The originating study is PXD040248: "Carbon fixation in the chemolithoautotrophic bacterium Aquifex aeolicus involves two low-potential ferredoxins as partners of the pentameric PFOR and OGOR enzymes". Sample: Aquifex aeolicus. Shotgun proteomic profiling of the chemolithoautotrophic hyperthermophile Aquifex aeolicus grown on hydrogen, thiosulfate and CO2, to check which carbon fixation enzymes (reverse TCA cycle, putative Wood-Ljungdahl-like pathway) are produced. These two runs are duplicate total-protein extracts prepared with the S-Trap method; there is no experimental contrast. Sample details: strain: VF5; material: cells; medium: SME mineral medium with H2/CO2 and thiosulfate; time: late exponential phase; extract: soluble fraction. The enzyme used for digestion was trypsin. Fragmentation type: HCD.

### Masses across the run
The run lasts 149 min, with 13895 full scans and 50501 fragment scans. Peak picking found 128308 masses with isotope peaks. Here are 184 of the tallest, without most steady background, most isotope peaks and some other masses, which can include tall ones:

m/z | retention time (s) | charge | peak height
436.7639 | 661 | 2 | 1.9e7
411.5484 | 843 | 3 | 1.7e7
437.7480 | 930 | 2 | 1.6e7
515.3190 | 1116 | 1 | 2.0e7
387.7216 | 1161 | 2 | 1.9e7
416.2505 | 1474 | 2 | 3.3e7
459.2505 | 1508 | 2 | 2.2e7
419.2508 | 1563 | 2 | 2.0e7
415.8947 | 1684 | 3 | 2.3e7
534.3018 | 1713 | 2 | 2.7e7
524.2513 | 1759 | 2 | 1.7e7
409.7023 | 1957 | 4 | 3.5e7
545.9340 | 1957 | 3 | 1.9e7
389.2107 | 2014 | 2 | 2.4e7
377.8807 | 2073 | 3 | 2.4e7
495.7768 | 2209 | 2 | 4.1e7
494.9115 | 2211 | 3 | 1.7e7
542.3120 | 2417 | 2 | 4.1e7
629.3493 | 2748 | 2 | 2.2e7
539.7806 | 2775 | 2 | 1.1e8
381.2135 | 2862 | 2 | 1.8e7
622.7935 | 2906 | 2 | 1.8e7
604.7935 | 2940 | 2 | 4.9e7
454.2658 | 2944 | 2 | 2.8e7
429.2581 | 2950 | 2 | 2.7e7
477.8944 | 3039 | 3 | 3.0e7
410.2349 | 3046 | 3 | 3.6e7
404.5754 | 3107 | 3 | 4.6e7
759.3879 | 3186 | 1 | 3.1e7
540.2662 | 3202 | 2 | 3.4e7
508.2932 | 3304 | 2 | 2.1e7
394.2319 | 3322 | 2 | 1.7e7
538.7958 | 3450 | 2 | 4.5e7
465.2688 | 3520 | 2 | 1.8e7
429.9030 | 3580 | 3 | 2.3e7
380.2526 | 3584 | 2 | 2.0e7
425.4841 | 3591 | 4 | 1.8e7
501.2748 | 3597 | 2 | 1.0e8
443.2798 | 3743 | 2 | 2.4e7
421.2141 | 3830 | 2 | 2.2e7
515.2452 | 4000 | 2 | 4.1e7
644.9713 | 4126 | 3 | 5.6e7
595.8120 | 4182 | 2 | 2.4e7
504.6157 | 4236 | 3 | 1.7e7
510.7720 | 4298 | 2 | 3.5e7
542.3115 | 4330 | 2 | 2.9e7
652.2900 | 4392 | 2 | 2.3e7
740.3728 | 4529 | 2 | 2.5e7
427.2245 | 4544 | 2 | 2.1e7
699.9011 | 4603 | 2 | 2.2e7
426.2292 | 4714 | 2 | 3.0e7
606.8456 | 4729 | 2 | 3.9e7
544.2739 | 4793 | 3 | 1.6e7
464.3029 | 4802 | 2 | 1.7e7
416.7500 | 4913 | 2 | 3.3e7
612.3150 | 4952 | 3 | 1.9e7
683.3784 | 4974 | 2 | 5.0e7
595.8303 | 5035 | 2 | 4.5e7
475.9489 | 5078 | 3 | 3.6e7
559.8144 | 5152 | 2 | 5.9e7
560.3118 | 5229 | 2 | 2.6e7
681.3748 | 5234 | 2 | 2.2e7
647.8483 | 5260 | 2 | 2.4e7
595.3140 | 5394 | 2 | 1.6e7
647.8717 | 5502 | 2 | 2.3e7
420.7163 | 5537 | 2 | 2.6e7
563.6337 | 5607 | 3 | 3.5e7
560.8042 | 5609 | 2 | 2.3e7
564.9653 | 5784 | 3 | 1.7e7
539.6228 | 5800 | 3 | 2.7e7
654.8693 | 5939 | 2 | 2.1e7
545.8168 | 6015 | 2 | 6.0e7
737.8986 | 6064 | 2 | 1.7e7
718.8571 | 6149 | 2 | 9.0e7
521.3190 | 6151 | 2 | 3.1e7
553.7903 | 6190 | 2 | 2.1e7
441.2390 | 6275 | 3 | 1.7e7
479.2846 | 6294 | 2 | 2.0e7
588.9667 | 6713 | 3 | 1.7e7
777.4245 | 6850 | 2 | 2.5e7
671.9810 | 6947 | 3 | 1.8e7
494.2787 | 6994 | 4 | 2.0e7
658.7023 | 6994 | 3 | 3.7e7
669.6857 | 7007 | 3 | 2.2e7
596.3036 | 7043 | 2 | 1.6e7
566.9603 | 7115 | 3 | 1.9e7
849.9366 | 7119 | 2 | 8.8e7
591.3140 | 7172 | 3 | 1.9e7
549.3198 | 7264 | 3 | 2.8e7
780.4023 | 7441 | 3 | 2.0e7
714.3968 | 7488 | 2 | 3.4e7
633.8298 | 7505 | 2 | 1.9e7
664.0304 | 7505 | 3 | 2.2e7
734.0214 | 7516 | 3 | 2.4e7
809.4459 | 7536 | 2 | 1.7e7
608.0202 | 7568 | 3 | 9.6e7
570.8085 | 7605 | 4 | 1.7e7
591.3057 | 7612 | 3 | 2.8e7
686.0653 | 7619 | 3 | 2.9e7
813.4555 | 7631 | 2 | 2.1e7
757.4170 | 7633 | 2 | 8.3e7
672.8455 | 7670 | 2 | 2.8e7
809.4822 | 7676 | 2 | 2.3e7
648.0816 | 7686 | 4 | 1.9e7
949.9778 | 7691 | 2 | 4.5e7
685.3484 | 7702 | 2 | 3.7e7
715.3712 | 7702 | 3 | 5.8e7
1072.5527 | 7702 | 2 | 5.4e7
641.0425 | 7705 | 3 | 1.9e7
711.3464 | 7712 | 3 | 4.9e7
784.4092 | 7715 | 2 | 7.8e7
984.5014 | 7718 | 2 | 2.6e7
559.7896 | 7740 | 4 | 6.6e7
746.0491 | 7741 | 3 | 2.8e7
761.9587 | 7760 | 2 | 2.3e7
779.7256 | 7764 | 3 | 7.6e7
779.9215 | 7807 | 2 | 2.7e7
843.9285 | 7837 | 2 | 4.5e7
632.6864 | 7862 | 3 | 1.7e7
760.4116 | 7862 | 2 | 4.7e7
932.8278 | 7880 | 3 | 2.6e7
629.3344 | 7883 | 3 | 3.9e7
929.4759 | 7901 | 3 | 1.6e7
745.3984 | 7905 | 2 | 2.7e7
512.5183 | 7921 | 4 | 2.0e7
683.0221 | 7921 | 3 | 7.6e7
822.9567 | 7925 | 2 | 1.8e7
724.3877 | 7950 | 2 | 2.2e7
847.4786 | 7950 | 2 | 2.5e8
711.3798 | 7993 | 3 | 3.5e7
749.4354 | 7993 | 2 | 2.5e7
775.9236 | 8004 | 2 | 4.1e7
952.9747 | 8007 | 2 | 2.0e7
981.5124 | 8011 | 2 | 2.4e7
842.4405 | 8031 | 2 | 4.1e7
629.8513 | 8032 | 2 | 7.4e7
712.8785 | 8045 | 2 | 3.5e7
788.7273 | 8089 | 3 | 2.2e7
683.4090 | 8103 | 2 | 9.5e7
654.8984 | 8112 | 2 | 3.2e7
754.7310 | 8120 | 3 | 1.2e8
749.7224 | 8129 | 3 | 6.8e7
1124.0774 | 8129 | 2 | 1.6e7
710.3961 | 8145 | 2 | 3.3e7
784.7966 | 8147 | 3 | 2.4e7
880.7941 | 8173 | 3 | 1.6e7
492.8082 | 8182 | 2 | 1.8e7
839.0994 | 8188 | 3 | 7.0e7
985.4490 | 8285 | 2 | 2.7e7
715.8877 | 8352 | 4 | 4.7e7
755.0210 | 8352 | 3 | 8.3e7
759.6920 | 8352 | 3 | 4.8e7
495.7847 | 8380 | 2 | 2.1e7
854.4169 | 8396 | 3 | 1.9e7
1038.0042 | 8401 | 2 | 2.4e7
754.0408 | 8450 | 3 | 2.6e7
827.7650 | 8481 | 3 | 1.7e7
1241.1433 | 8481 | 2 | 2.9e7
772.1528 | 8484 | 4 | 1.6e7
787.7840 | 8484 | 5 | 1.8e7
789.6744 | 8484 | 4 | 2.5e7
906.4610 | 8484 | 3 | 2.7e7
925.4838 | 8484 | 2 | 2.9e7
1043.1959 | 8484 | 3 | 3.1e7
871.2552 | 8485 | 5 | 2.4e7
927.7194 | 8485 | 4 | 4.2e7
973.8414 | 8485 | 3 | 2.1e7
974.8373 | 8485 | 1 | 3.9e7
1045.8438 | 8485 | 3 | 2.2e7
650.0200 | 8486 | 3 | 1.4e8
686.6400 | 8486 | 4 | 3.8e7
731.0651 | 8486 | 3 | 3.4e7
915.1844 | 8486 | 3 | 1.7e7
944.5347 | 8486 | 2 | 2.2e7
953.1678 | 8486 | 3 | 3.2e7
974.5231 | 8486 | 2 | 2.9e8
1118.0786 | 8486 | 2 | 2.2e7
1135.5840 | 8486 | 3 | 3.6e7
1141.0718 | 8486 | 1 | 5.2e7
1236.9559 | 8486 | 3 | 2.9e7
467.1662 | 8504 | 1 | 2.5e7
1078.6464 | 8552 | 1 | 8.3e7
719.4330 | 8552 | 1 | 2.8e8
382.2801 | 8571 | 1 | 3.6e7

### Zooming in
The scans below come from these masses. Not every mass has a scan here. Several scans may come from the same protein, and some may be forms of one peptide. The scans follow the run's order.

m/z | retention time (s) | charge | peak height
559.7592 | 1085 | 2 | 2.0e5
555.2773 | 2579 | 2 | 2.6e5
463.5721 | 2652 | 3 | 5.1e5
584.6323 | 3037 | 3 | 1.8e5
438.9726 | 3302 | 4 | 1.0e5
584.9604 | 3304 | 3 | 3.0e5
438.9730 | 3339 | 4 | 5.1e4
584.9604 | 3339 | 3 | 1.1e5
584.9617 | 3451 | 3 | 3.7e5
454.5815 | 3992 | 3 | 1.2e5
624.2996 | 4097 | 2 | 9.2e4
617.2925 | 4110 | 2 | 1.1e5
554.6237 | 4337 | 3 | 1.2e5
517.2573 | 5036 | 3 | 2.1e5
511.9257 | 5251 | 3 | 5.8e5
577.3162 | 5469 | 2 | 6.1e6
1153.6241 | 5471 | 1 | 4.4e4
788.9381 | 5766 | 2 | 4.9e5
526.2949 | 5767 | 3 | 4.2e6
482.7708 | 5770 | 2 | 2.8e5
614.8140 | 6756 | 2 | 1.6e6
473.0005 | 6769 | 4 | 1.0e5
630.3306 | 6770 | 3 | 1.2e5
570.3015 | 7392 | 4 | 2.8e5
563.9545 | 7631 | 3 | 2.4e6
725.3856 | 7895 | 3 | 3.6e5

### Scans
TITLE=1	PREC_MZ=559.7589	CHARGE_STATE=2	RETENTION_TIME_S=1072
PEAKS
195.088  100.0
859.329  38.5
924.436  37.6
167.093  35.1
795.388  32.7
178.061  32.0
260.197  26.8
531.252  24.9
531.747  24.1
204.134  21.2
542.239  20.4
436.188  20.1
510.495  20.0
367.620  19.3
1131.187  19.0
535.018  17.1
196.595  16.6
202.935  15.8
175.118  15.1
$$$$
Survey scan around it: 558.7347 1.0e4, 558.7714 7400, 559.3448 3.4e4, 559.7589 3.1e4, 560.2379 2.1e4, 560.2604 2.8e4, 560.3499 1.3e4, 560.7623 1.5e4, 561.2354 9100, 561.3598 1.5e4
Rank 1: GHEDYQEIK, probability 99%
Source protein: UDP-N-acetylmuramoyl-L-alanyl-D-glutamate--2,6-diaminopimelate ligase (murE, O67631)
Fragment annotation: [(167.093, "a2"), (195.088, "b2"), (260.197, "y2"), (531.252, "y8^2"), (795.388, "y6"), (859.329, "b7"), (924.436, "y7")]

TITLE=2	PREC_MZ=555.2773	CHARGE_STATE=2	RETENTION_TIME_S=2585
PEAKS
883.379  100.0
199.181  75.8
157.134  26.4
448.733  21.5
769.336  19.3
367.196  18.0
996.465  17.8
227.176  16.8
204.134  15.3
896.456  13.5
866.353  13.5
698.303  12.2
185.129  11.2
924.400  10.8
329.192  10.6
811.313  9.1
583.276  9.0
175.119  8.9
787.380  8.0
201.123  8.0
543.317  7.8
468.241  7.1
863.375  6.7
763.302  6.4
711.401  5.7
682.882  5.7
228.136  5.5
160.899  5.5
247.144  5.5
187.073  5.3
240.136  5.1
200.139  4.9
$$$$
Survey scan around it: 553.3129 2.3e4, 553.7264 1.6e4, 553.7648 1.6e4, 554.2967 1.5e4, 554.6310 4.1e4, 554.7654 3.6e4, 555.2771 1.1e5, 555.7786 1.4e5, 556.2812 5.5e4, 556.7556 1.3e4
Rank 1: IINADDTYGK, probability 99%
Source protein: UDP-N-acetylmuramoyl-L-alanyl-D-glutamate--2,6-diaminopimelate ligase (murE, O67631)
Fragment annotation: [(187.073, "int. AD"), (199.181, "a2"), (200.139, "int. IN-CO"), (204.134, "y2"), (227.176, "b2"), (228.136, "int. IN"), (367.196, "y3"), (468.241, "y4"), (583.276, "y5"), (698.303, "y6"), (769.336, "y7"), (866.353, "y8-NH3"), (883.379, "y8"), (996.465, "y9")]

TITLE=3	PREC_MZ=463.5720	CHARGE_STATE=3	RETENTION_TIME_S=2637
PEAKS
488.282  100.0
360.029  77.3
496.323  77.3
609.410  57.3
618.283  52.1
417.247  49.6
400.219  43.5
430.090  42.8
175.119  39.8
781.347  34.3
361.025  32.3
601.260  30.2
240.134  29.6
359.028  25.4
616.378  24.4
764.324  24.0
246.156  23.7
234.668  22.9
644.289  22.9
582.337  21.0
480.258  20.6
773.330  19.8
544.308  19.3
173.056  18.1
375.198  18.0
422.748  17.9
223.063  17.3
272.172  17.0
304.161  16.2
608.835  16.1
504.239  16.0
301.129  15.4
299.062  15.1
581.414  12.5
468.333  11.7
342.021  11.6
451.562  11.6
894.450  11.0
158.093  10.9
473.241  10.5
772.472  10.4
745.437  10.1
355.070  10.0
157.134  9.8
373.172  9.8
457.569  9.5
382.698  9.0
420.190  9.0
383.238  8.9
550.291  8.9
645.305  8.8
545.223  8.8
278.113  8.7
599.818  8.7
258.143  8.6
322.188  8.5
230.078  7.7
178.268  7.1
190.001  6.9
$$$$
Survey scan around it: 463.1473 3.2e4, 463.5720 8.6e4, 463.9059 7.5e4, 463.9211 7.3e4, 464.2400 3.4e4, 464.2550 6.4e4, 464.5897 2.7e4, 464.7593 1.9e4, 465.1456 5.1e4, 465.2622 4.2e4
Rank 1: GDEKDVEKAIER, probability 99%
Source protein: Aldehyde dehydrogenase (aldH1, O66573)
Fragment annotation: [(158.093, "y1-NH3"), (173.056, "b2"), (175.119, "y1"), (304.161, "y2"), (373.172, "int. DEK"), (400.219, "y3-NH3"), (417.247, "y3"), (422.748, "y7^2"), (457.569, "precursor-H2O^3"), (480.258, "y8^2"), (488.282, "y4"), (544.308, "y9^2"), (545.223, "b5"), (599.818, "y10-H2O^2"), (608.835, "y10^2"), (616.378, "y5"), (644.289, "b6"), (773.330, "b7")]

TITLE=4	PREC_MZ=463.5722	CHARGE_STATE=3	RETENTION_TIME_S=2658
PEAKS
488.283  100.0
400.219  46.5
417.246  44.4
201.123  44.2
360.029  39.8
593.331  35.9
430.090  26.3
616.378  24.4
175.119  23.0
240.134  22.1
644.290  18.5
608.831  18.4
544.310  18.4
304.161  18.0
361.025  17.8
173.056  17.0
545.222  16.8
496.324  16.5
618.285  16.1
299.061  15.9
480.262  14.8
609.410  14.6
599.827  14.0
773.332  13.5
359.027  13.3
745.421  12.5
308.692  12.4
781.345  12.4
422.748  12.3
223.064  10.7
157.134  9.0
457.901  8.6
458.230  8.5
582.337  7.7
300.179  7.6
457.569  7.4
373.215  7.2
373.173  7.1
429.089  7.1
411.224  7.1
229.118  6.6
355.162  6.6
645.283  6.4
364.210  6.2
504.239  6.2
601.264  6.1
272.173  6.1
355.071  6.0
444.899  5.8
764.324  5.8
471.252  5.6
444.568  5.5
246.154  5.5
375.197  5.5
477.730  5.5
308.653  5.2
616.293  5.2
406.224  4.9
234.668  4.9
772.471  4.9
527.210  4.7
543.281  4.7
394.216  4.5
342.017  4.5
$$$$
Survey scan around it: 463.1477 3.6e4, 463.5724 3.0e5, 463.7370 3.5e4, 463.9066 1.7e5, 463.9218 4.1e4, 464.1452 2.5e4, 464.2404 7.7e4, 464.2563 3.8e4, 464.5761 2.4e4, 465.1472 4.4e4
The same precursor as scan 3 and at about the same time. Recurring here: scan 3's y2, y3, y4, y5, y7^2, y8^2, y9^2 and y10^2.
Rank 1: GDEKDVEKAIER, probability 99%
Source protein: Aldehyde dehydrogenase (aldH1, O66573)
Fragment annotation: [(173.056, "b2"), (175.119, "y1"), (201.123, "int. VE-CO"), (229.118, "int. VE"), (300.179, "y5-NH3^2"), (304.161, "y2"), (308.692, "y5^2"), (355.162, "int. DEK-H2O"), (364.210, "y6-H2O^2"), (373.173, "int. DEK"), (373.215, "y6^2"), (400.219, "y3-NH3"), (406.224, "y10^3"), (417.246, "y3"), (422.748, "y7^2"), (444.568, "y11^3"), (444.899, "y11^3 isotope"), (457.569, "precursor-H2O^3"), (457.901, "precursor-NH3^3"), (471.252, "y4-NH3"), (477.730, "b9-H2O^2"), (480.262, "y8^2"), (488.283, "y4"), (527.210, "b5-H2O"), (543.281, "b10^2"), (544.310, "y9^2"), (545.222, "b5"), (599.827, "y10-H2O^2"), (608.831, "y10^2"), (616.293, "a6"), (616.378, "y5"), (644.290, "b6"), (745.421, "y6"), (773.332, "b7")]

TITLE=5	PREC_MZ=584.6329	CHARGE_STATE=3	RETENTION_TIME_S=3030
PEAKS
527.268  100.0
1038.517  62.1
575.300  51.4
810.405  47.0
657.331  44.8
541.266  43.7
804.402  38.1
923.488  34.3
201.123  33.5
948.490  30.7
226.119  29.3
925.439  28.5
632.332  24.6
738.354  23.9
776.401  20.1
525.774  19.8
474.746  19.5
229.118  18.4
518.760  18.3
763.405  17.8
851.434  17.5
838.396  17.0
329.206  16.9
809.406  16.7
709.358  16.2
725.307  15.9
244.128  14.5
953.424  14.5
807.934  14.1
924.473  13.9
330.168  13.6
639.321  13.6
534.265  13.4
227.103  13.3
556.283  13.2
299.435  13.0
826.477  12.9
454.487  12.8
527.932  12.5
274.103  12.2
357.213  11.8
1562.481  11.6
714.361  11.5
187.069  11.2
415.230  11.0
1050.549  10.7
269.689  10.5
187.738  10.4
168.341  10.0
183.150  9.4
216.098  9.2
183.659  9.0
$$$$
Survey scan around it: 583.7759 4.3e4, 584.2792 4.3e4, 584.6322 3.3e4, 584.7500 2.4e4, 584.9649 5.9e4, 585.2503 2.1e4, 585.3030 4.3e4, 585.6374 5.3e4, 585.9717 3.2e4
Rank 1: RVNGETFPIDAHPNGK, probability 90%
Source protein: Aldehyde dehydrogenase (aldH1, O66573)
Fragment annotation: [(415.230, "y4"), (474.746, "y9^2"), (534.265, "int. PIDAH"), (556.283, "b5"), (639.321, "b6-H2O"), (657.331, "b6"), (738.354, "y7"), (776.401, "a7"), (804.402, "b7"), (851.434, "y8"), (948.490, "y9")]

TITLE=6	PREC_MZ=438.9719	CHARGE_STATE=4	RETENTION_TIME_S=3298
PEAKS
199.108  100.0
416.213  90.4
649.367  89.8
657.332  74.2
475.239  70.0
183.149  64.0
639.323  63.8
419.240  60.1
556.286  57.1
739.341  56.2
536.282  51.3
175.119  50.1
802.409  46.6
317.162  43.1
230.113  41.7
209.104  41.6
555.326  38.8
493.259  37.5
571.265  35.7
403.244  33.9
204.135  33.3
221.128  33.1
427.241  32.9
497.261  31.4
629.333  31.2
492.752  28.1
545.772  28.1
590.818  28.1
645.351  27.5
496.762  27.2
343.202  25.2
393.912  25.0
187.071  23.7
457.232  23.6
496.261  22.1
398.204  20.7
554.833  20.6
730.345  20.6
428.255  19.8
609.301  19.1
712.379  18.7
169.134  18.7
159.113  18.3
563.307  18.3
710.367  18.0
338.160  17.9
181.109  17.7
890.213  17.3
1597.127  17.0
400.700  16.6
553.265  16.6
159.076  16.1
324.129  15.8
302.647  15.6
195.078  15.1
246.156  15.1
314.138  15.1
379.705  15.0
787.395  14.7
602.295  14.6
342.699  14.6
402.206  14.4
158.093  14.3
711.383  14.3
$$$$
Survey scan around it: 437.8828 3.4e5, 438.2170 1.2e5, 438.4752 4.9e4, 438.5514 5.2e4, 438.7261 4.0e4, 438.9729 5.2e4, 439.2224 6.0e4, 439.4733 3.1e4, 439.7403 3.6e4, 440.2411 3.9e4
Compared with scan 5, the neutral mass is about 0.98 Da heavier. Shared peaks include scan 5's b5 and b6. Moved by the same mass, divided by the ion's charge: scan 5's y4 to 416.213, y7 to 739.341, y9^2 to 475.239.
Rank 1: RVNGETFPIDAHPN[Deamidated]GK, probability 95%
Source protein: Aldehyde dehydrogenase (aldH1, O66573)
Fragment annotation: [(204.135, "y2"), (317.162, "y9^3"), (324.129, "int. DAH"), (398.204, "y4-H2O"), (416.213, "y4"), (427.241, "b4"), (475.239, "y9^2"), (553.265, "y5"), (556.286, "b5"), (629.333, "a6"), (639.323, "b6-H2O"), (657.332, "b6"), (739.341, "y7")]

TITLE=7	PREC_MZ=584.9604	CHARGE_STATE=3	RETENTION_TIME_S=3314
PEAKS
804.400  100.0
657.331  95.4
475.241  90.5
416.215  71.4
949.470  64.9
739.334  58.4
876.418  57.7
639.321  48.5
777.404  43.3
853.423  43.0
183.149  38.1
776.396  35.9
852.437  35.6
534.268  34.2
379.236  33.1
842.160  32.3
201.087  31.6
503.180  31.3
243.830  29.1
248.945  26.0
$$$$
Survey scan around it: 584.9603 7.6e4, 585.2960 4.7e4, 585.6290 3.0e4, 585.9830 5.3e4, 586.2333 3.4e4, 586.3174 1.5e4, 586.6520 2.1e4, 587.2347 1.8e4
Same neutral mass as scan 6, in a different charge state and at about the same time. Recurring here: that scan's b6, y4, y7 and y9^2.
Rank 1: RVNGETFPIDAHPN[Deamidated]GK, probability 85%
Source protein: Aldehyde dehydrogenase (aldH1, O66573)
Fragment annotation: [(416.215, "y4"), (475.241, "y9^2"), (534.268, "int. PIDAH"), (639.321, "b6-H2O"), (657.331, "b6"), (739.334, "y7"), (804.400, "b7"), (949.470, "y9")]

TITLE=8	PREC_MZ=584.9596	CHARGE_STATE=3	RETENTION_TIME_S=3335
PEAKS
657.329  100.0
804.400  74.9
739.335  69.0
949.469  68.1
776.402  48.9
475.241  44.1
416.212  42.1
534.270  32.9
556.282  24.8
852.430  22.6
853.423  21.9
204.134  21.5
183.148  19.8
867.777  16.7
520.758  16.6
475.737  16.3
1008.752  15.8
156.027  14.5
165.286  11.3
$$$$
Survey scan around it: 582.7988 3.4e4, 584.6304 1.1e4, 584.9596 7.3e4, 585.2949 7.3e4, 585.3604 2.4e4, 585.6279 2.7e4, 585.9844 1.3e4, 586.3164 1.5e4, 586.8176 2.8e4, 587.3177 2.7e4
Same neutral mass as scan 6, in a different charge state. The peaks in common include that scan's b5, b6, y2, y4, y7 and y9^2.
Rank 1: RVNGETFPIDAHPN[Deamidated]GK, probability 85%
Source protein: Aldehyde dehydrogenase (aldH1, O66573)
Fragment annotation: [(204.134, "y2"), (416.212, "y4"), (475.241, "y9^2"), (556.282, "b5"), (657.329, "b6"), (739.335, "y7"), (776.402, "a7"), (804.400, "b7"), (852.430, "y8"), (949.469, "y9")]

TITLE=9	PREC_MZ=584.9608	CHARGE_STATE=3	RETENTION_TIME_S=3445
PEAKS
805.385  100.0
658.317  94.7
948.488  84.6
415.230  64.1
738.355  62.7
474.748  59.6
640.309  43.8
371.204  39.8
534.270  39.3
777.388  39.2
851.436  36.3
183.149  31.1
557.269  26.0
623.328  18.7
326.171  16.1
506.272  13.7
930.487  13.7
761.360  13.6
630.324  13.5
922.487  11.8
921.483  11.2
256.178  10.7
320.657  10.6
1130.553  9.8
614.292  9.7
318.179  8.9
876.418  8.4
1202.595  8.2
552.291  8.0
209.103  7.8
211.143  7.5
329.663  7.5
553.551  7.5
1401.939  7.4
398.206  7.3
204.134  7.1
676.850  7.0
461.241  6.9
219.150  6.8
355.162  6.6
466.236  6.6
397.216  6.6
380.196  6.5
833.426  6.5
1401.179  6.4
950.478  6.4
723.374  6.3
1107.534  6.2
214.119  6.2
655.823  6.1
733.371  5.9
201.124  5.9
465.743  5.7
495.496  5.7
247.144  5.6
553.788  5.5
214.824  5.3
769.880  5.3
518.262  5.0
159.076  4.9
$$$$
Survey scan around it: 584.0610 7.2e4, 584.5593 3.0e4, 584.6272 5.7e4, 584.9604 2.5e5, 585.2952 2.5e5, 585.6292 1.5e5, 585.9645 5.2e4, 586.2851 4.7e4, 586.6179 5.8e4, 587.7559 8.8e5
Compared with scan 5, this peptide measures about 0.98 Da heavier. Recurring here: scan 5's y4, y7, y8, y9 and y9^2. Moved by the same mass: that scan's b5 to 557.269, b6 to 658.317, b7 to 805.385.
Rank 1: RVN[Deamidated]GETFPIDAHPNGK, probability 98%
Source protein: Aldehyde dehydrogenase (aldH1, O66573)
Fragment annotation: [(183.149, "int. PI-CO"), (204.134, "y2"), (209.103, "int. AH"), (211.143, "int. PI"), (256.178, "b2"), (318.179, "y3"), (320.657, "b6-H2O^2"), (326.171, "int. PID"), (329.663, "b6^2"), (371.204, "b3"), (398.206, "y4-NH3"), (415.230, "y4"), (465.743, "y9-H2O^2"), (466.236, "y9-NH3^2"), (474.748, "y9^2"), (534.270, "int. PIDAH"), (552.291, "y5"), (557.269, "b5"), (623.328, "y6"), (630.324, "a6"), (640.309, "b6-H2O"), (658.317, "b6"), (738.355, "y7"), (777.388, "a7"), (805.385, "b7"), (833.426, "y8-H2O"), (851.436, "y8"), (930.487, "y9-H2O"), (948.488, "y9"), (1130.553, "b10")]

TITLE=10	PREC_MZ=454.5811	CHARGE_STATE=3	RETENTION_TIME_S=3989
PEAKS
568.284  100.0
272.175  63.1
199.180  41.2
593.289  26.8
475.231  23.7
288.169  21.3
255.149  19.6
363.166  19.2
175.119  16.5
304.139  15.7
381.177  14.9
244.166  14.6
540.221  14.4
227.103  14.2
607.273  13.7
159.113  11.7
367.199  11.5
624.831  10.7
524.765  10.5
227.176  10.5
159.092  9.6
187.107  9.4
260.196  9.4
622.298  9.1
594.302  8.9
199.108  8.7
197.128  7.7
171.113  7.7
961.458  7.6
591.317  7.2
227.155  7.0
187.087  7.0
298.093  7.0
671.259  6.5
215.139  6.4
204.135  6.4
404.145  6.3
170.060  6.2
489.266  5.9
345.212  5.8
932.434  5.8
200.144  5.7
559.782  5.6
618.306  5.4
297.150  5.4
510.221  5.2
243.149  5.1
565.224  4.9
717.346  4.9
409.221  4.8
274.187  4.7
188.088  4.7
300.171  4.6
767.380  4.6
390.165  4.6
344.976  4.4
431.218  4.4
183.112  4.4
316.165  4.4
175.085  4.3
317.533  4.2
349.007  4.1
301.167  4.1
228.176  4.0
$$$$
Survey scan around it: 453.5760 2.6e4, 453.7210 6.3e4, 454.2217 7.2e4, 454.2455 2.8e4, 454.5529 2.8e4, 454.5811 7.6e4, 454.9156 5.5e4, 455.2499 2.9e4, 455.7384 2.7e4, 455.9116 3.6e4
Rank 1: LISVFGAGGNRDR, probability 85%
Source protein: UDP-N-acetylmuramoyl-L-alanyl-D-glutamate--2,6-diaminopimelate ligase (murE, O67631)
Fragment annotation: [(175.119, "y1"), (199.180, "a2"), (227.176, "b2"), (475.231, "y9^2"), (524.765, "y10^2"), (568.284, "y11^2"), (594.302, "b12^2"), (624.831, "y12^2"), (932.434, "y9-NH3")]

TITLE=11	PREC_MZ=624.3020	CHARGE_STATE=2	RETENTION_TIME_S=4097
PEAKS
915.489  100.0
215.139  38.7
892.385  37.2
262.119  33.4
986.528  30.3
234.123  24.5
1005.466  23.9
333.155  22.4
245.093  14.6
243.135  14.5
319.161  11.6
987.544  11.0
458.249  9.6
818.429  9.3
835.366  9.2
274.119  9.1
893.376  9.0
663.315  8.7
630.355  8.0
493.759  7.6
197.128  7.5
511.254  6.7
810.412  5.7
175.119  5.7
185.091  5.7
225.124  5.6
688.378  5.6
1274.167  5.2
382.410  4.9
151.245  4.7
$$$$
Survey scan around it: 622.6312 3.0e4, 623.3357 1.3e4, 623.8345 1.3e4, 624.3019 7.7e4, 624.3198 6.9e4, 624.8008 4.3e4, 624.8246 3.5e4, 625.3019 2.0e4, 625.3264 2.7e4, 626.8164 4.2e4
Rank 1: EILGGDGC[Propionamide]IGKD, probability 40%
Source protein: UDP-N-acetylmuramoyl-L-alanyl-D-glutamate--2,6-diaminopimelate ligase (murE, O67631), if the peptide is right
Fragment annotation: [(215.139, "a2"), (225.124, "b2-H2O"), (243.135, "b2"), (319.161, "y3"), (663.315, "y6"), (835.366, "y8"), (892.385, "y9"), (1005.466, "y10")]

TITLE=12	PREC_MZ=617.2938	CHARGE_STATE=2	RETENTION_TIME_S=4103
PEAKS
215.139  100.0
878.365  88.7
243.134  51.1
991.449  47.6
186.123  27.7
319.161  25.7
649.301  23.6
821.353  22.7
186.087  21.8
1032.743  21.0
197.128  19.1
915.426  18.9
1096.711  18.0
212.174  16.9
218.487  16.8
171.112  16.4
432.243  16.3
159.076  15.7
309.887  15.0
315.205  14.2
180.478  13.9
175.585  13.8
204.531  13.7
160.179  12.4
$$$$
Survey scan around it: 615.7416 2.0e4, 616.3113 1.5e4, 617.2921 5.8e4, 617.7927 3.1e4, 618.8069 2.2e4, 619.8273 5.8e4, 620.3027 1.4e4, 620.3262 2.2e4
Rank 1: EILGGDGC[Carbamidomethyl]IGKD, probability 99%
Source protein: UDP-N-acetylmuramoyl-L-alanyl-D-glutamate--2,6-diaminopimelate ligase (murE, O67631)
Fragment annotation: [(171.112, "int. LG"), (186.123, "int. GK"), (215.139, "a2"), (243.134, "b2"), (319.161, "y3"), (432.243, "y4"), (649.301, "y6"), (821.353, "y8"), (878.365, "y9"), (915.426, "b9"), (991.449, "y10")]

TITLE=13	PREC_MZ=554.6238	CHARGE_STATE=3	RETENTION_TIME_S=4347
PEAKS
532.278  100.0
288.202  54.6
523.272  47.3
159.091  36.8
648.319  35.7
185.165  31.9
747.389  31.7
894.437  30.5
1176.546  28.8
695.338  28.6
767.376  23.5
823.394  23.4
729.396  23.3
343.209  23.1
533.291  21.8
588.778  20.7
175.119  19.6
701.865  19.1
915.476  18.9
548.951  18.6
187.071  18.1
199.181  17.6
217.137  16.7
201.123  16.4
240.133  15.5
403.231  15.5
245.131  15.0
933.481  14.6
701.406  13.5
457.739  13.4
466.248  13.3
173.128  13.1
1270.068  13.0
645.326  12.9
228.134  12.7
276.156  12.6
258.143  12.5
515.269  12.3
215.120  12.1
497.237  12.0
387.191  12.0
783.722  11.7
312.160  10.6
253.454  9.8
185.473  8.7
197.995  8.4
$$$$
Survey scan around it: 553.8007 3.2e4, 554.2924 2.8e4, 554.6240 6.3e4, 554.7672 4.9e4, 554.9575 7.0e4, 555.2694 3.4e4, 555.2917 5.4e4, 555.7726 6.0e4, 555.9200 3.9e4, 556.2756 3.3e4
Rank 1: KMLIGGEWVDKEEK, probability 99%
Source protein: Aldehyde dehydrogenase (aldH1, O66573)
Fragment annotation: [(159.091, "immonium W"), (228.134, "int. IGG"), (258.143, "y2-H2O"), (276.156, "y2"), (387.191, "y3-H2O"), (533.291, "y4"), (548.951, "precursor-NH3^3"), (588.778, "y10^2"), (645.326, "y11^2"), (648.319, "y5"), (701.406, "a7"), (701.865, "y12^2"), (729.396, "b7"), (747.389, "y6"), (767.376, "y13^2"), (915.476, "b8"), (933.481, "y7"), (1176.546, "y10")]

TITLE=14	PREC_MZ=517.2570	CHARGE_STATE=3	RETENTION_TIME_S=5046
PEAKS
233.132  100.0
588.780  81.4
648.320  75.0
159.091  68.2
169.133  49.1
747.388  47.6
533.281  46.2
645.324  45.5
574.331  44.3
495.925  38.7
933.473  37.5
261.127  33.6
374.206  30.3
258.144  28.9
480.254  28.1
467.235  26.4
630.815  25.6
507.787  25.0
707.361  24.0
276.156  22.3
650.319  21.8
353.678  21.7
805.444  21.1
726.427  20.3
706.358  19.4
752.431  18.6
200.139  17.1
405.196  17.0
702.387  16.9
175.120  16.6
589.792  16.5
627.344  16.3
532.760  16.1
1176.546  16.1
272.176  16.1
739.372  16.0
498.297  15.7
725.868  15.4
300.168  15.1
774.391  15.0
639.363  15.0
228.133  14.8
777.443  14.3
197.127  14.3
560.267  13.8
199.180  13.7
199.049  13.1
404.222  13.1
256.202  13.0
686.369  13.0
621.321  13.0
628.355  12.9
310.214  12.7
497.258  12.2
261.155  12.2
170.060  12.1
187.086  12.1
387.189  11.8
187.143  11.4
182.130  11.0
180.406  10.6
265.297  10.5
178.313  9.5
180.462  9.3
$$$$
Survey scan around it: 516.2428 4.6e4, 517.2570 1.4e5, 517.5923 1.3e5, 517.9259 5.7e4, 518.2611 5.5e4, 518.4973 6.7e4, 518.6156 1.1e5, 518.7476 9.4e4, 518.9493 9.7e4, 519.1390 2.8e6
Compared with scan 13, the neutral mass is about 112.10 Da lighter. The peaks in common include scan 13's y2, y5, y6, y7, y10, y10^2 and y11^2.
Rank 1: M[Oxidation]LIGGEWVDKEEK, probability 99%
Source protein: Aldehyde dehydrogenase (aldH1, O66573)
Fragment annotation: [(159.091, "immonium W"), (197.127, "b2-CH4SO"), (228.133, "int. IGG"), (233.132, "a2"), (258.144, "y2-H2O"), (261.127, "b2"), (276.156, "y2"), (310.214, "b3-CH4SO"), (374.206, "b3"), (387.189, "y3-H2O"), (405.196, "y3"), (467.235, "y7^2"), (495.925, "precursor-CH4SO^3"), (560.267, "y9^2"), (588.780, "y10^2"), (645.324, "y11^2"), (648.320, "y5"), (739.372, "b7-CH4SO"), (747.388, "y6"), (933.473, "y7"), (1176.546, "y10")]

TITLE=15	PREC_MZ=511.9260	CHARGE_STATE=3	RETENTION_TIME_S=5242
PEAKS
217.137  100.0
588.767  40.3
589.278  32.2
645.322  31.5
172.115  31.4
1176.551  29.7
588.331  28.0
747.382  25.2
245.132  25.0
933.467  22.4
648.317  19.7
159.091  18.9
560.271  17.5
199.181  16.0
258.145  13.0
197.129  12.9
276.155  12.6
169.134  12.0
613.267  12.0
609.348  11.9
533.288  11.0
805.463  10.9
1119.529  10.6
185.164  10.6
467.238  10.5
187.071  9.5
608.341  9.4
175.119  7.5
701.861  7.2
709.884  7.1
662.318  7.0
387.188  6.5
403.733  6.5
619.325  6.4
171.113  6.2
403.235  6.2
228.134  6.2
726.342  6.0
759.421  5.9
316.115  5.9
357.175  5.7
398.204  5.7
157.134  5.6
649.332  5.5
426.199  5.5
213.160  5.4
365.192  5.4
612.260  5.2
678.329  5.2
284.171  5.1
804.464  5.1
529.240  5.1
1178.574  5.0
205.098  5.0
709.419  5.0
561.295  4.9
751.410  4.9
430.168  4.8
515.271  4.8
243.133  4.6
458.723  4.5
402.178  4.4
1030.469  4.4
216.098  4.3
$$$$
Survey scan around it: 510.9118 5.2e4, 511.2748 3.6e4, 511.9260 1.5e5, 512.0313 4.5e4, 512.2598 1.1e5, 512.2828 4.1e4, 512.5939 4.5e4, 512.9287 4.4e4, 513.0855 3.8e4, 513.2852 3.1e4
Compared with scan 14, this peptide measures about 15.99 Da lighter. The peaks in common include that scan's y2, y5, y6, y7, y7^2, y9^2, y10 and y11^2. Shifted by that mass: that scan's b2 to 245.132.
Rank 1: MLIGGEWVDKEEK, probability 99%
Source protein: Aldehyde dehydrogenase (aldH1, O66573)
Fragment annotation: [(159.091, "immonium W"), (171.113, "int. IG"), (187.071, "int. GE"), (217.137, "a2"), (228.134, "int. IGG"), (245.132, "b2"), (258.145, "y2-H2O"), (276.155, "y2"), (357.175, "int. IGGE"), (365.192, "y6-H2O^2"), (387.188, "y3-H2O"), (430.168, "int. GGEW"), (458.723, "y7-NH3^2"), (467.238, "y7^2"), (533.288, "y4"), (560.271, "y9^2"), (645.322, "y11^2"), (648.317, "y5"), (701.861, "y12^2"), (747.382, "y6"), (933.467, "y7"), (1119.529, "y9"), (1176.551, "y10")]

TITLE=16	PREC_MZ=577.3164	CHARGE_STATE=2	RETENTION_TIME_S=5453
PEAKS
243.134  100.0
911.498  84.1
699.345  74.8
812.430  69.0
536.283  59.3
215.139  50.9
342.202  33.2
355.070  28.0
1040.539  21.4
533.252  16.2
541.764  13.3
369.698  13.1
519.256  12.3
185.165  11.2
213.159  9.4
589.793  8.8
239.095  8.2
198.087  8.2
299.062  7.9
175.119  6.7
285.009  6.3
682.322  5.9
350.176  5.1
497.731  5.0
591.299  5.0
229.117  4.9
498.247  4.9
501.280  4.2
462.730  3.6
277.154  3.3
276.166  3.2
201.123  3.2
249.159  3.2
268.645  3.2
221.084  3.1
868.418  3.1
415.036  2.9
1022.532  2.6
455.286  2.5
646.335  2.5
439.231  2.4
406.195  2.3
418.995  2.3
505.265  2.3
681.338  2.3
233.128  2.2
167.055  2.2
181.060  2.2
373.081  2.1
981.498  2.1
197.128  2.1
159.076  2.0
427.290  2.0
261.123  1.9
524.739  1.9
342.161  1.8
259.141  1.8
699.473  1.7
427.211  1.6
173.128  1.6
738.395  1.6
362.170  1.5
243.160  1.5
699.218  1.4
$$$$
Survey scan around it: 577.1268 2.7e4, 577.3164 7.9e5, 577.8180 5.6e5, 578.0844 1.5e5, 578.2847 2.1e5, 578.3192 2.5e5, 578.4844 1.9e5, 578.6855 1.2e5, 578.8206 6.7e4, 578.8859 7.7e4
Rank 1: IEVIYPYTR, probability 99%
Source protein: Aldehyde dehydrogenase (aldH1, O66573)
Fragment annotation: [(175.119, "y1"), (185.165, "int. VI-CO"), (201.123, "int. EV-CO"), (213.159, "int. VI"), (215.139, "a2"), (229.117, "int. EV"), (233.128, "int. YP-CO"), (243.134, "b2"), (249.159, "int. IY-CO"), (259.141, "y2-NH3"), (261.123, "int. YP"), (268.645, "y4^2"), (276.166, "y2"), (277.154, "int. IY"), (342.202, "b3"), (350.176, "y5^2"), (362.170, "int. PYT"), (427.290, "a4"), (439.231, "y3"), (455.286, "b4"), (505.265, "int. EVIY"), (519.256, "y4-NH3"), (536.283, "y4"), (681.338, "y5-H2O"), (682.322, "y5-NH3"), (699.345, "y5"), (812.430, "y6"), (911.498, "y7"), (1022.532, "y8-H2O"), (1040.539, "y8")]

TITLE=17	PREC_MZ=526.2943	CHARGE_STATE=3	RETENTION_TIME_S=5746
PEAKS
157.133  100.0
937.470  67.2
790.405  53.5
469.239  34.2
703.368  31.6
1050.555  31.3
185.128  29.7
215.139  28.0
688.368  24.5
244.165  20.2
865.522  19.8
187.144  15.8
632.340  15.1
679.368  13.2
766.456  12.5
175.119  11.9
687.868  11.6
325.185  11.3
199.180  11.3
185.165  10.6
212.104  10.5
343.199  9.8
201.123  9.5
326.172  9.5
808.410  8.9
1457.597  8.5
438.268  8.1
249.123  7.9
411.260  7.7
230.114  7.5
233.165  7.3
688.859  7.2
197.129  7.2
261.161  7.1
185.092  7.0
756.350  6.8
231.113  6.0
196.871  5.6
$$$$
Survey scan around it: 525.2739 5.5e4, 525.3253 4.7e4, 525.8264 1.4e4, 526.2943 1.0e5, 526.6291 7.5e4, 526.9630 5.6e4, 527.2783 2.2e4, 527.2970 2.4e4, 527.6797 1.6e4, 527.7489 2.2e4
Rank 1: AIQTLIFSAEEAKR, probability 99%
Source protein: Aldehyde dehydrogenase (aldH1, O66573)
Fragment annotation: [(157.133, "a2"), (175.119, "y1"), (185.128, "b2"), (187.144, "int. TL-CO"), (197.129, "int. TL-H2O"), (212.104, "int. QT-H2O"), (215.139, "int. TL"), (230.114, "int. QT"), (233.165, "int. IF-CO"), (261.161, "int. IF"), (325.185, "int. IQT-H2O"), (343.199, "int. IQT"), (469.239, "y8^2"), (632.340, "y5"), (687.868, "y12-H2O^2"), (688.368, "y12-NH3^2"), (703.368, "y6"), (790.405, "y7"), (937.470, "y8"), (1050.555, "y9")]

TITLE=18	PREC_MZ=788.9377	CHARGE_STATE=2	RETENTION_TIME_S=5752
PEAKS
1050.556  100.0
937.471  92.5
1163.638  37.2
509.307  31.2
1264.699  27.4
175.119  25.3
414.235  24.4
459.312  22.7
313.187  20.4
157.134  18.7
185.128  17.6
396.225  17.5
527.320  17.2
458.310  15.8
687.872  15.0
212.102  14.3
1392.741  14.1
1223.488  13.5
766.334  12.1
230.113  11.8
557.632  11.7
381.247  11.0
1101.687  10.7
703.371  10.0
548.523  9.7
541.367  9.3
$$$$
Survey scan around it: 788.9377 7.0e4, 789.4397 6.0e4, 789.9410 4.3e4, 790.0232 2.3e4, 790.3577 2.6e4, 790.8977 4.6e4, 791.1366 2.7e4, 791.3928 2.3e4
The same neutral mass as scan 17, at another charge and at about the same time. Shared peaks include that scan's b2, y1, y6, y8 and y9.
Rank 1: AIQTLIFSAEEAKR, probability 99%
Source protein: Aldehyde dehydrogenase (aldH1, O66573)
Fragment annotation: [(157.134, "a2"), (175.119, "y1"), (185.128, "b2"), (212.102, "int. QT-H2O"), (230.113, "int. QT"), (313.187, "b3"), (396.225, "b4-H2O"), (414.235, "b4"), (509.307, "b5-H2O"), (527.320, "b5"), (687.872, "y12-H2O^2"), (703.371, "y6"), (937.471, "y8"), (1050.556, "y9"), (1163.638, "y10"), (1264.699, "y11"), (1392.741, "y12")]

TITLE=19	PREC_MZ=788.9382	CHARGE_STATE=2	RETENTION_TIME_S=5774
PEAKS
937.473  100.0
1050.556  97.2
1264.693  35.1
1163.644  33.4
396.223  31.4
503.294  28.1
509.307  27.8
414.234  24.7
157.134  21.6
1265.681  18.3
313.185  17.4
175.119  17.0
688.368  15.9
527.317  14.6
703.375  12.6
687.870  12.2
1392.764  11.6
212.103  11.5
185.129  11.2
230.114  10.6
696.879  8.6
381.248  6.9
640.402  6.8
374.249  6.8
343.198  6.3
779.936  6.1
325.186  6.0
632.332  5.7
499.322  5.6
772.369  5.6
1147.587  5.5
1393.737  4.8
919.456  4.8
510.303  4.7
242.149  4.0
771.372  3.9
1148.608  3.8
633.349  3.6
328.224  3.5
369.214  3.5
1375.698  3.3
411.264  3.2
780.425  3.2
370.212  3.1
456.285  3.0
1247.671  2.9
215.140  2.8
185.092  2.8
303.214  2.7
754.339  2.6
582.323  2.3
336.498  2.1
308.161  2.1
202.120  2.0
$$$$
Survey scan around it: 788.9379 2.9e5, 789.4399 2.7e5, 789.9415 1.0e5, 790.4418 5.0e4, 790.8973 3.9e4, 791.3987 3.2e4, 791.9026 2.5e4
The same neutral mass as scan 17, at another charge and at about the same time. Recurring here: that scan's b2, y1, y5, y6, y8 and y9.
Rank 1: AIQTLIFSAEEAKR, probability 99%
Source protein: Aldehyde dehydrogenase (aldH1, O66573)
Fragment annotation: [(157.134, "a2"), (175.119, "y1"), (185.129, "b2"), (202.120, "int. QT-CO"), (212.103, "int. QT-H2O"), (215.140, "int. TL"), (230.114, "int. QT"), (242.149, "int. IQ"), (303.214, "y2"), (313.185, "b3"), (325.186, "int. IQT-H2O"), (328.224, "int. TLI"), (343.198, "int. IQT"), (374.249, "y3"), (396.223, "b4-H2O"), (414.234, "b4"), (499.322, "a5"), (503.294, "y4"), (509.307, "b5-H2O"), (527.317, "b5"), (582.323, "y10^2"), (632.332, "y5"), (640.402, "b6"), (687.870, "y12-H2O^2"), (688.368, "y12-NH3^2"), (696.879, "y12^2"), (703.375, "y6"), (779.936, "precursor-H2O^2"), (780.425, "precursor-NH3^2"), (919.456, "y8-H2O"), (937.473, "y8"), (1050.556, "y9"), (1163.644, "y10"), (1247.671, "y11-NH3"), (1264.693, "y11"), (1375.698, "y12-NH3"), (1392.764, "y12")]

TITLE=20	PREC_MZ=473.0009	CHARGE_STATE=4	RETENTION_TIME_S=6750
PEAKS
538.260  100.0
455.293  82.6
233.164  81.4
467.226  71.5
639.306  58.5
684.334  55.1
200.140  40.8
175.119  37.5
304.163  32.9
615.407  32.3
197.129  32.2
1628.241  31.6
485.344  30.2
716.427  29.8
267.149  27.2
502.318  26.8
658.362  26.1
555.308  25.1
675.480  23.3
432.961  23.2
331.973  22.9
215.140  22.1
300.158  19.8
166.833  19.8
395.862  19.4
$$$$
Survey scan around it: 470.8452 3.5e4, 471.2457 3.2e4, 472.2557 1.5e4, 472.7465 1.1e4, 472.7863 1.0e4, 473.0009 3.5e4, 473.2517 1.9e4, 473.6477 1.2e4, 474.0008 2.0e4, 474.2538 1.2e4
Rank 1: AKEGFKEIFSLTAYER, probability 90%
Source protein: Aldehyde dehydrogenase (aldH1, O66573)
Fragment annotation: [(175.119, "y1"), (200.140, "b2"), (304.163, "y2"), (467.226, "y3"), (538.260, "y4"), (639.306, "y5")]

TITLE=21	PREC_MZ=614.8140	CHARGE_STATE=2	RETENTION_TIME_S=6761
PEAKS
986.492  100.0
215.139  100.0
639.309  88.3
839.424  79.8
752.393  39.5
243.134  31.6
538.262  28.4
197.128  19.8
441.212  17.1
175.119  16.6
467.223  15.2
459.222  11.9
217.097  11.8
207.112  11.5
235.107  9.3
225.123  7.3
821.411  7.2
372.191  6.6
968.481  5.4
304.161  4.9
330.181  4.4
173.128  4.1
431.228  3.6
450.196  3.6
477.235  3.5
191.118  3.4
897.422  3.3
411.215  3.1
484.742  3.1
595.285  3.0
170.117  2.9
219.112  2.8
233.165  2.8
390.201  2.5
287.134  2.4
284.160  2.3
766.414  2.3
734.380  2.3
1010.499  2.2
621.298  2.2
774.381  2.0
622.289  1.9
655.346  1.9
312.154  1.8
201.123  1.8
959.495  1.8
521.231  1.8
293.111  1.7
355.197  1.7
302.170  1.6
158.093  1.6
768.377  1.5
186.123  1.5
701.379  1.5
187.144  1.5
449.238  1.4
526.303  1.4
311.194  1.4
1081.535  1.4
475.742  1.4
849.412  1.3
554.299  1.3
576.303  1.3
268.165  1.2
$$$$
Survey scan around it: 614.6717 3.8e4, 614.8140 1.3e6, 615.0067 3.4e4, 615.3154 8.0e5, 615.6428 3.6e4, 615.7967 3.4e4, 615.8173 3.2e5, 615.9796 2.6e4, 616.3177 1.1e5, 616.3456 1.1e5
Relative to scan 20, the neutral mass is about 660.36 Da lighter. Recurring here: that scan's y1, y2, y3, y4 and y5.
Rank 1: EIFSLTAYER, probability 99%
Source protein: Aldehyde dehydrogenase (aldH1, O66573)
Fragment annotation: [(158.093, "y1-NH3"), (173.128, "int. SL-CO"), (175.119, "y1"), (201.123, "int. SL"), (207.112, "int. FS-CO"), (215.139, "a2"), (217.097, "int. FS-H2O"), (225.123, "b2-H2O"), (235.107, "int. FS"), (243.134, "b2"), (284.160, "int. SLT-H2O"), (287.134, "y2-NH3"), (293.111, "int. YE"), (302.170, "int. SLT"), (304.161, "y2"), (372.191, "b3-H2O"), (390.201, "b3"), (411.215, "y7-H2O^2"), (449.238, "a4"), (450.196, "y3-NH3"), (459.222, "b4-H2O"), (467.223, "y3"), (477.235, "b4"), (484.742, "y8-H2O^2"), (521.231, "y4-NH3"), (538.262, "y4"), (621.298, "y5-H2O"), (639.309, "y5"), (734.380, "y6-H2O"), (752.393, "y6"), (821.411, "y7-H2O"), (839.424, "y7"), (968.481, "y8-H2O"), (986.492, "y8")]

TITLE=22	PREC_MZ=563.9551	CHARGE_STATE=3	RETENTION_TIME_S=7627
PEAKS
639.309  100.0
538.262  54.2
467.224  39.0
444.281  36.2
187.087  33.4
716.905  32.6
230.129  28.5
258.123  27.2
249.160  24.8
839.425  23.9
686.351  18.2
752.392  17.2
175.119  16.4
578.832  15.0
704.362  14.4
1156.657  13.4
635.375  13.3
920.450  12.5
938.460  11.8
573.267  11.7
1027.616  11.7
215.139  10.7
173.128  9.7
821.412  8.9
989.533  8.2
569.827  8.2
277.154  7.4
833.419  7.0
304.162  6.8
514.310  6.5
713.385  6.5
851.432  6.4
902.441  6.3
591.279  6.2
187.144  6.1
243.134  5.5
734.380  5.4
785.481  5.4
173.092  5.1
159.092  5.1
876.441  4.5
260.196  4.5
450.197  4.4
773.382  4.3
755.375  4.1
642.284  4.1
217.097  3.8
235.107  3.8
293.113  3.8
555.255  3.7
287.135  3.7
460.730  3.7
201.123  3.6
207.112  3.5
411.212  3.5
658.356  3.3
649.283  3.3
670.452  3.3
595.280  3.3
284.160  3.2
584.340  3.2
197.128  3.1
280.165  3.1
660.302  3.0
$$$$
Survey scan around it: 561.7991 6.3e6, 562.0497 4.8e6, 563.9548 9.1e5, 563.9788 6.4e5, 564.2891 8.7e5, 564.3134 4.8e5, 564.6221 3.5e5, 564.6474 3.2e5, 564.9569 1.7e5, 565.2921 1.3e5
Relative to scan 20, the neutral mass is about 199.13 Da lighter. The peaks in common include scan 20's y1, y2, y3, y4 and y5.
Rank 1: EGFKEIFSLTAYER, probability 99%
Source protein: Aldehyde dehydrogenase (aldH1, O66573)
Fragment annotation: [(173.092, "int. TA"), (173.128, "int. SL-CO"), (175.119, "y1"), (187.144, "int. LT-CO"), (197.128, "int. LT-H2O"), (201.123, "int. SL"), (207.112, "int. FS-CO"), (215.139, "int. LT"), (217.097, "int. FS-H2O"), (235.107, "int. FS"), (243.134, "int. EI"), (287.135, "y2-NH3"), (293.113, "int. YE"), (304.162, "y2"), (411.212, "y7-H2O^2"), (450.197, "y3-NH3"), (460.730, "b8-H2O^2"), (467.224, "y3"), (538.262, "y4"), (573.267, "b5-H2O"), (591.279, "b5"), (639.309, "y5"), (686.351, "b6-H2O"), (704.362, "b6"), (734.380, "y6-H2O"), (752.392, "y6"), (821.412, "y7-H2O"), (833.419, "b7-H2O"), (839.425, "y7"), (851.432, "b7"), (920.450, "b8-H2O"), (938.460, "b8")]
Likely interfering peptide: AWYIEGGKDLIPSLK [z=3] - b2 258.123, y2 260.196, y4 444.281, y6 670.452, y7 785.481, y10 1027.616, y11 1156.657

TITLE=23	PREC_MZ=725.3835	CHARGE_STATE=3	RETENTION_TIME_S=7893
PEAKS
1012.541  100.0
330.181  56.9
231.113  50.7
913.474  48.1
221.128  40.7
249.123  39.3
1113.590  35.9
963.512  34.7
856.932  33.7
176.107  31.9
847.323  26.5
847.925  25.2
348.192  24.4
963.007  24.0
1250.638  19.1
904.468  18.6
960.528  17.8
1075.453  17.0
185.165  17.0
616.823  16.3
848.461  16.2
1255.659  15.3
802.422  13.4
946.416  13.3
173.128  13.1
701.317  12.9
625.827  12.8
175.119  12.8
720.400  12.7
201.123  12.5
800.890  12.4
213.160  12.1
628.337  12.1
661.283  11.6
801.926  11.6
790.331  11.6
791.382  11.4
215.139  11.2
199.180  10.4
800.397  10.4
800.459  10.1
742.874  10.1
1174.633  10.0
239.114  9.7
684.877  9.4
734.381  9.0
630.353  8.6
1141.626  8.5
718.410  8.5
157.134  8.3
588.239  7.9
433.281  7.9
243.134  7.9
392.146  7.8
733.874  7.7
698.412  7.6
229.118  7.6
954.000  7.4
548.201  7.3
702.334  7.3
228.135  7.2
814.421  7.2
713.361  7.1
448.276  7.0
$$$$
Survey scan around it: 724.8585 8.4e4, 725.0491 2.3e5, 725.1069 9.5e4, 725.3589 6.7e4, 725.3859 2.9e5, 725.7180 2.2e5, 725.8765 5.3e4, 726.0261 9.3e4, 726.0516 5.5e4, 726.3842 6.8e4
Rank 1: FTVIIDYAHTPDAVENVLR isolated at M+1, probability 99%
Source protein: UDP-N-acetylmuramoyl-L-alanyl-D-glutamate--2,6-diaminopimelate ligase (murE, O67631)
Fragment annotation: [(173.128, "int. TV-CO"), (175.119, "y1"), (185.165, "int. VI-CO"), (201.123, "int. TV"), (213.160, "int. VI"), (221.128, "a2"), (229.118, "int. ID"), (231.113, "b2-H2O"), (239.114, "int. HT"), (249.123, "b2"), (330.181, "b3-H2O"), (348.192, "b3"), (616.823, "y11-H2O^2"), (625.827, "y11^2"), (630.353, "y5"), (733.874, "y13-H2O^2"), (734.381, "y13-H2O^2 isotope"), (742.874, "y13^2"), (791.382, "y14-H2O^2"), (800.397, "y14^2"), (800.459, "y7"), (847.925, "y15-H2O^2"), (856.932, "y15^2"), (904.468, "y16-H2O^2"), (913.474, "y16^2"), (954.000, "y17-H2O^2"), (963.007, "y17^2"), (963.512, "y17^2 isotope"), (1012.541, "y9"), (1113.590, "y10"), (1250.638, "y11")]

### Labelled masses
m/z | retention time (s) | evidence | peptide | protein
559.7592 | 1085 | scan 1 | GHEDYQEIK | murE
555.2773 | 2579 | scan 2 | IINADDTYGK | murE
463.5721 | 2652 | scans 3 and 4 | GDEKDVEKAIER | aldH1
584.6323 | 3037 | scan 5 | RVNGETFPIDAHPNGK | aldH1
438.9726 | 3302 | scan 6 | RVNGETFPIDAHPN[Deamidated]GK | aldH1
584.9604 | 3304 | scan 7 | RVNGETFPIDAHPN[Deamidated]GK | aldH1
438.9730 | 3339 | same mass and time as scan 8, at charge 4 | RVNGETFPIDAHPN[Deamidated]GK | aldH1
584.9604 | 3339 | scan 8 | RVNGETFPIDAHPN[Deamidated]GK | aldH1
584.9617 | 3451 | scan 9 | RVN[Deamidated]GETFPIDAHPNGK | aldH1
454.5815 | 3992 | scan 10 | LISVFGAGGNRDR | murE
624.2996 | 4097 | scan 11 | EILGGDGC[Propionamide]IGKD (only a guess) | murE, if the peptide is right
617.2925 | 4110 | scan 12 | EILGGDGC[Carbamidomethyl]IGKD | murE
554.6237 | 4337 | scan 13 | KMLIGGEWVDKEEK | aldH1
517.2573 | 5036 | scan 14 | M[Oxidation]LIGGEWVDKEEK | aldH1
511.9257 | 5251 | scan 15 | MLIGGEWVDKEEK | aldH1
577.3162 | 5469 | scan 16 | IEVIYPYTR | aldH1
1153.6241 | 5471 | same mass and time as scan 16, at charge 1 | IEVIYPYTR | aldH1
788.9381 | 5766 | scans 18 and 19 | AIQTLIFSAEEAKR | aldH1
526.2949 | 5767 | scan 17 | AIQTLIFSAEEAKR | aldH1
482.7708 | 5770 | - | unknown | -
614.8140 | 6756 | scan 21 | EIFSLTAYER | aldH1
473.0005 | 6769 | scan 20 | AKEGFKEIFSLTAYER | aldH1
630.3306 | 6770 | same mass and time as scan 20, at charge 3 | AKEGFKEIFSLTAYER | aldH1
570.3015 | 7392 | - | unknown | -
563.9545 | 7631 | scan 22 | EGFKEIFSLTAYER | aldH1
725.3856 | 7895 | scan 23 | FTVIIDYAHTPDAVENVLR isolated at M+1 | murE

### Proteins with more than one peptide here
- Scans 1, 2, 10, 12 and 23: 5 peptides of UDP-N-acetylmuramoyl-L-alanyl-D-glutamate--2,6-diaminopimelate ligase (murE, O67631). These scans cover residues 230-239, 334-352, 362-374, 449-457 and 471-482 of its 482 residues. Scan 11 may belong here too.
- Scans 3, 4, 5, 6, 7, 8, 9, 13, 14, 15, 16, 17, 18, 19, 20, 21 and 22: 9 peptides of Aldehyde dehydrogenase (aldH1, O66573). These scans cover residues 5-27, 36-63 and 103-131 of its 476 residues.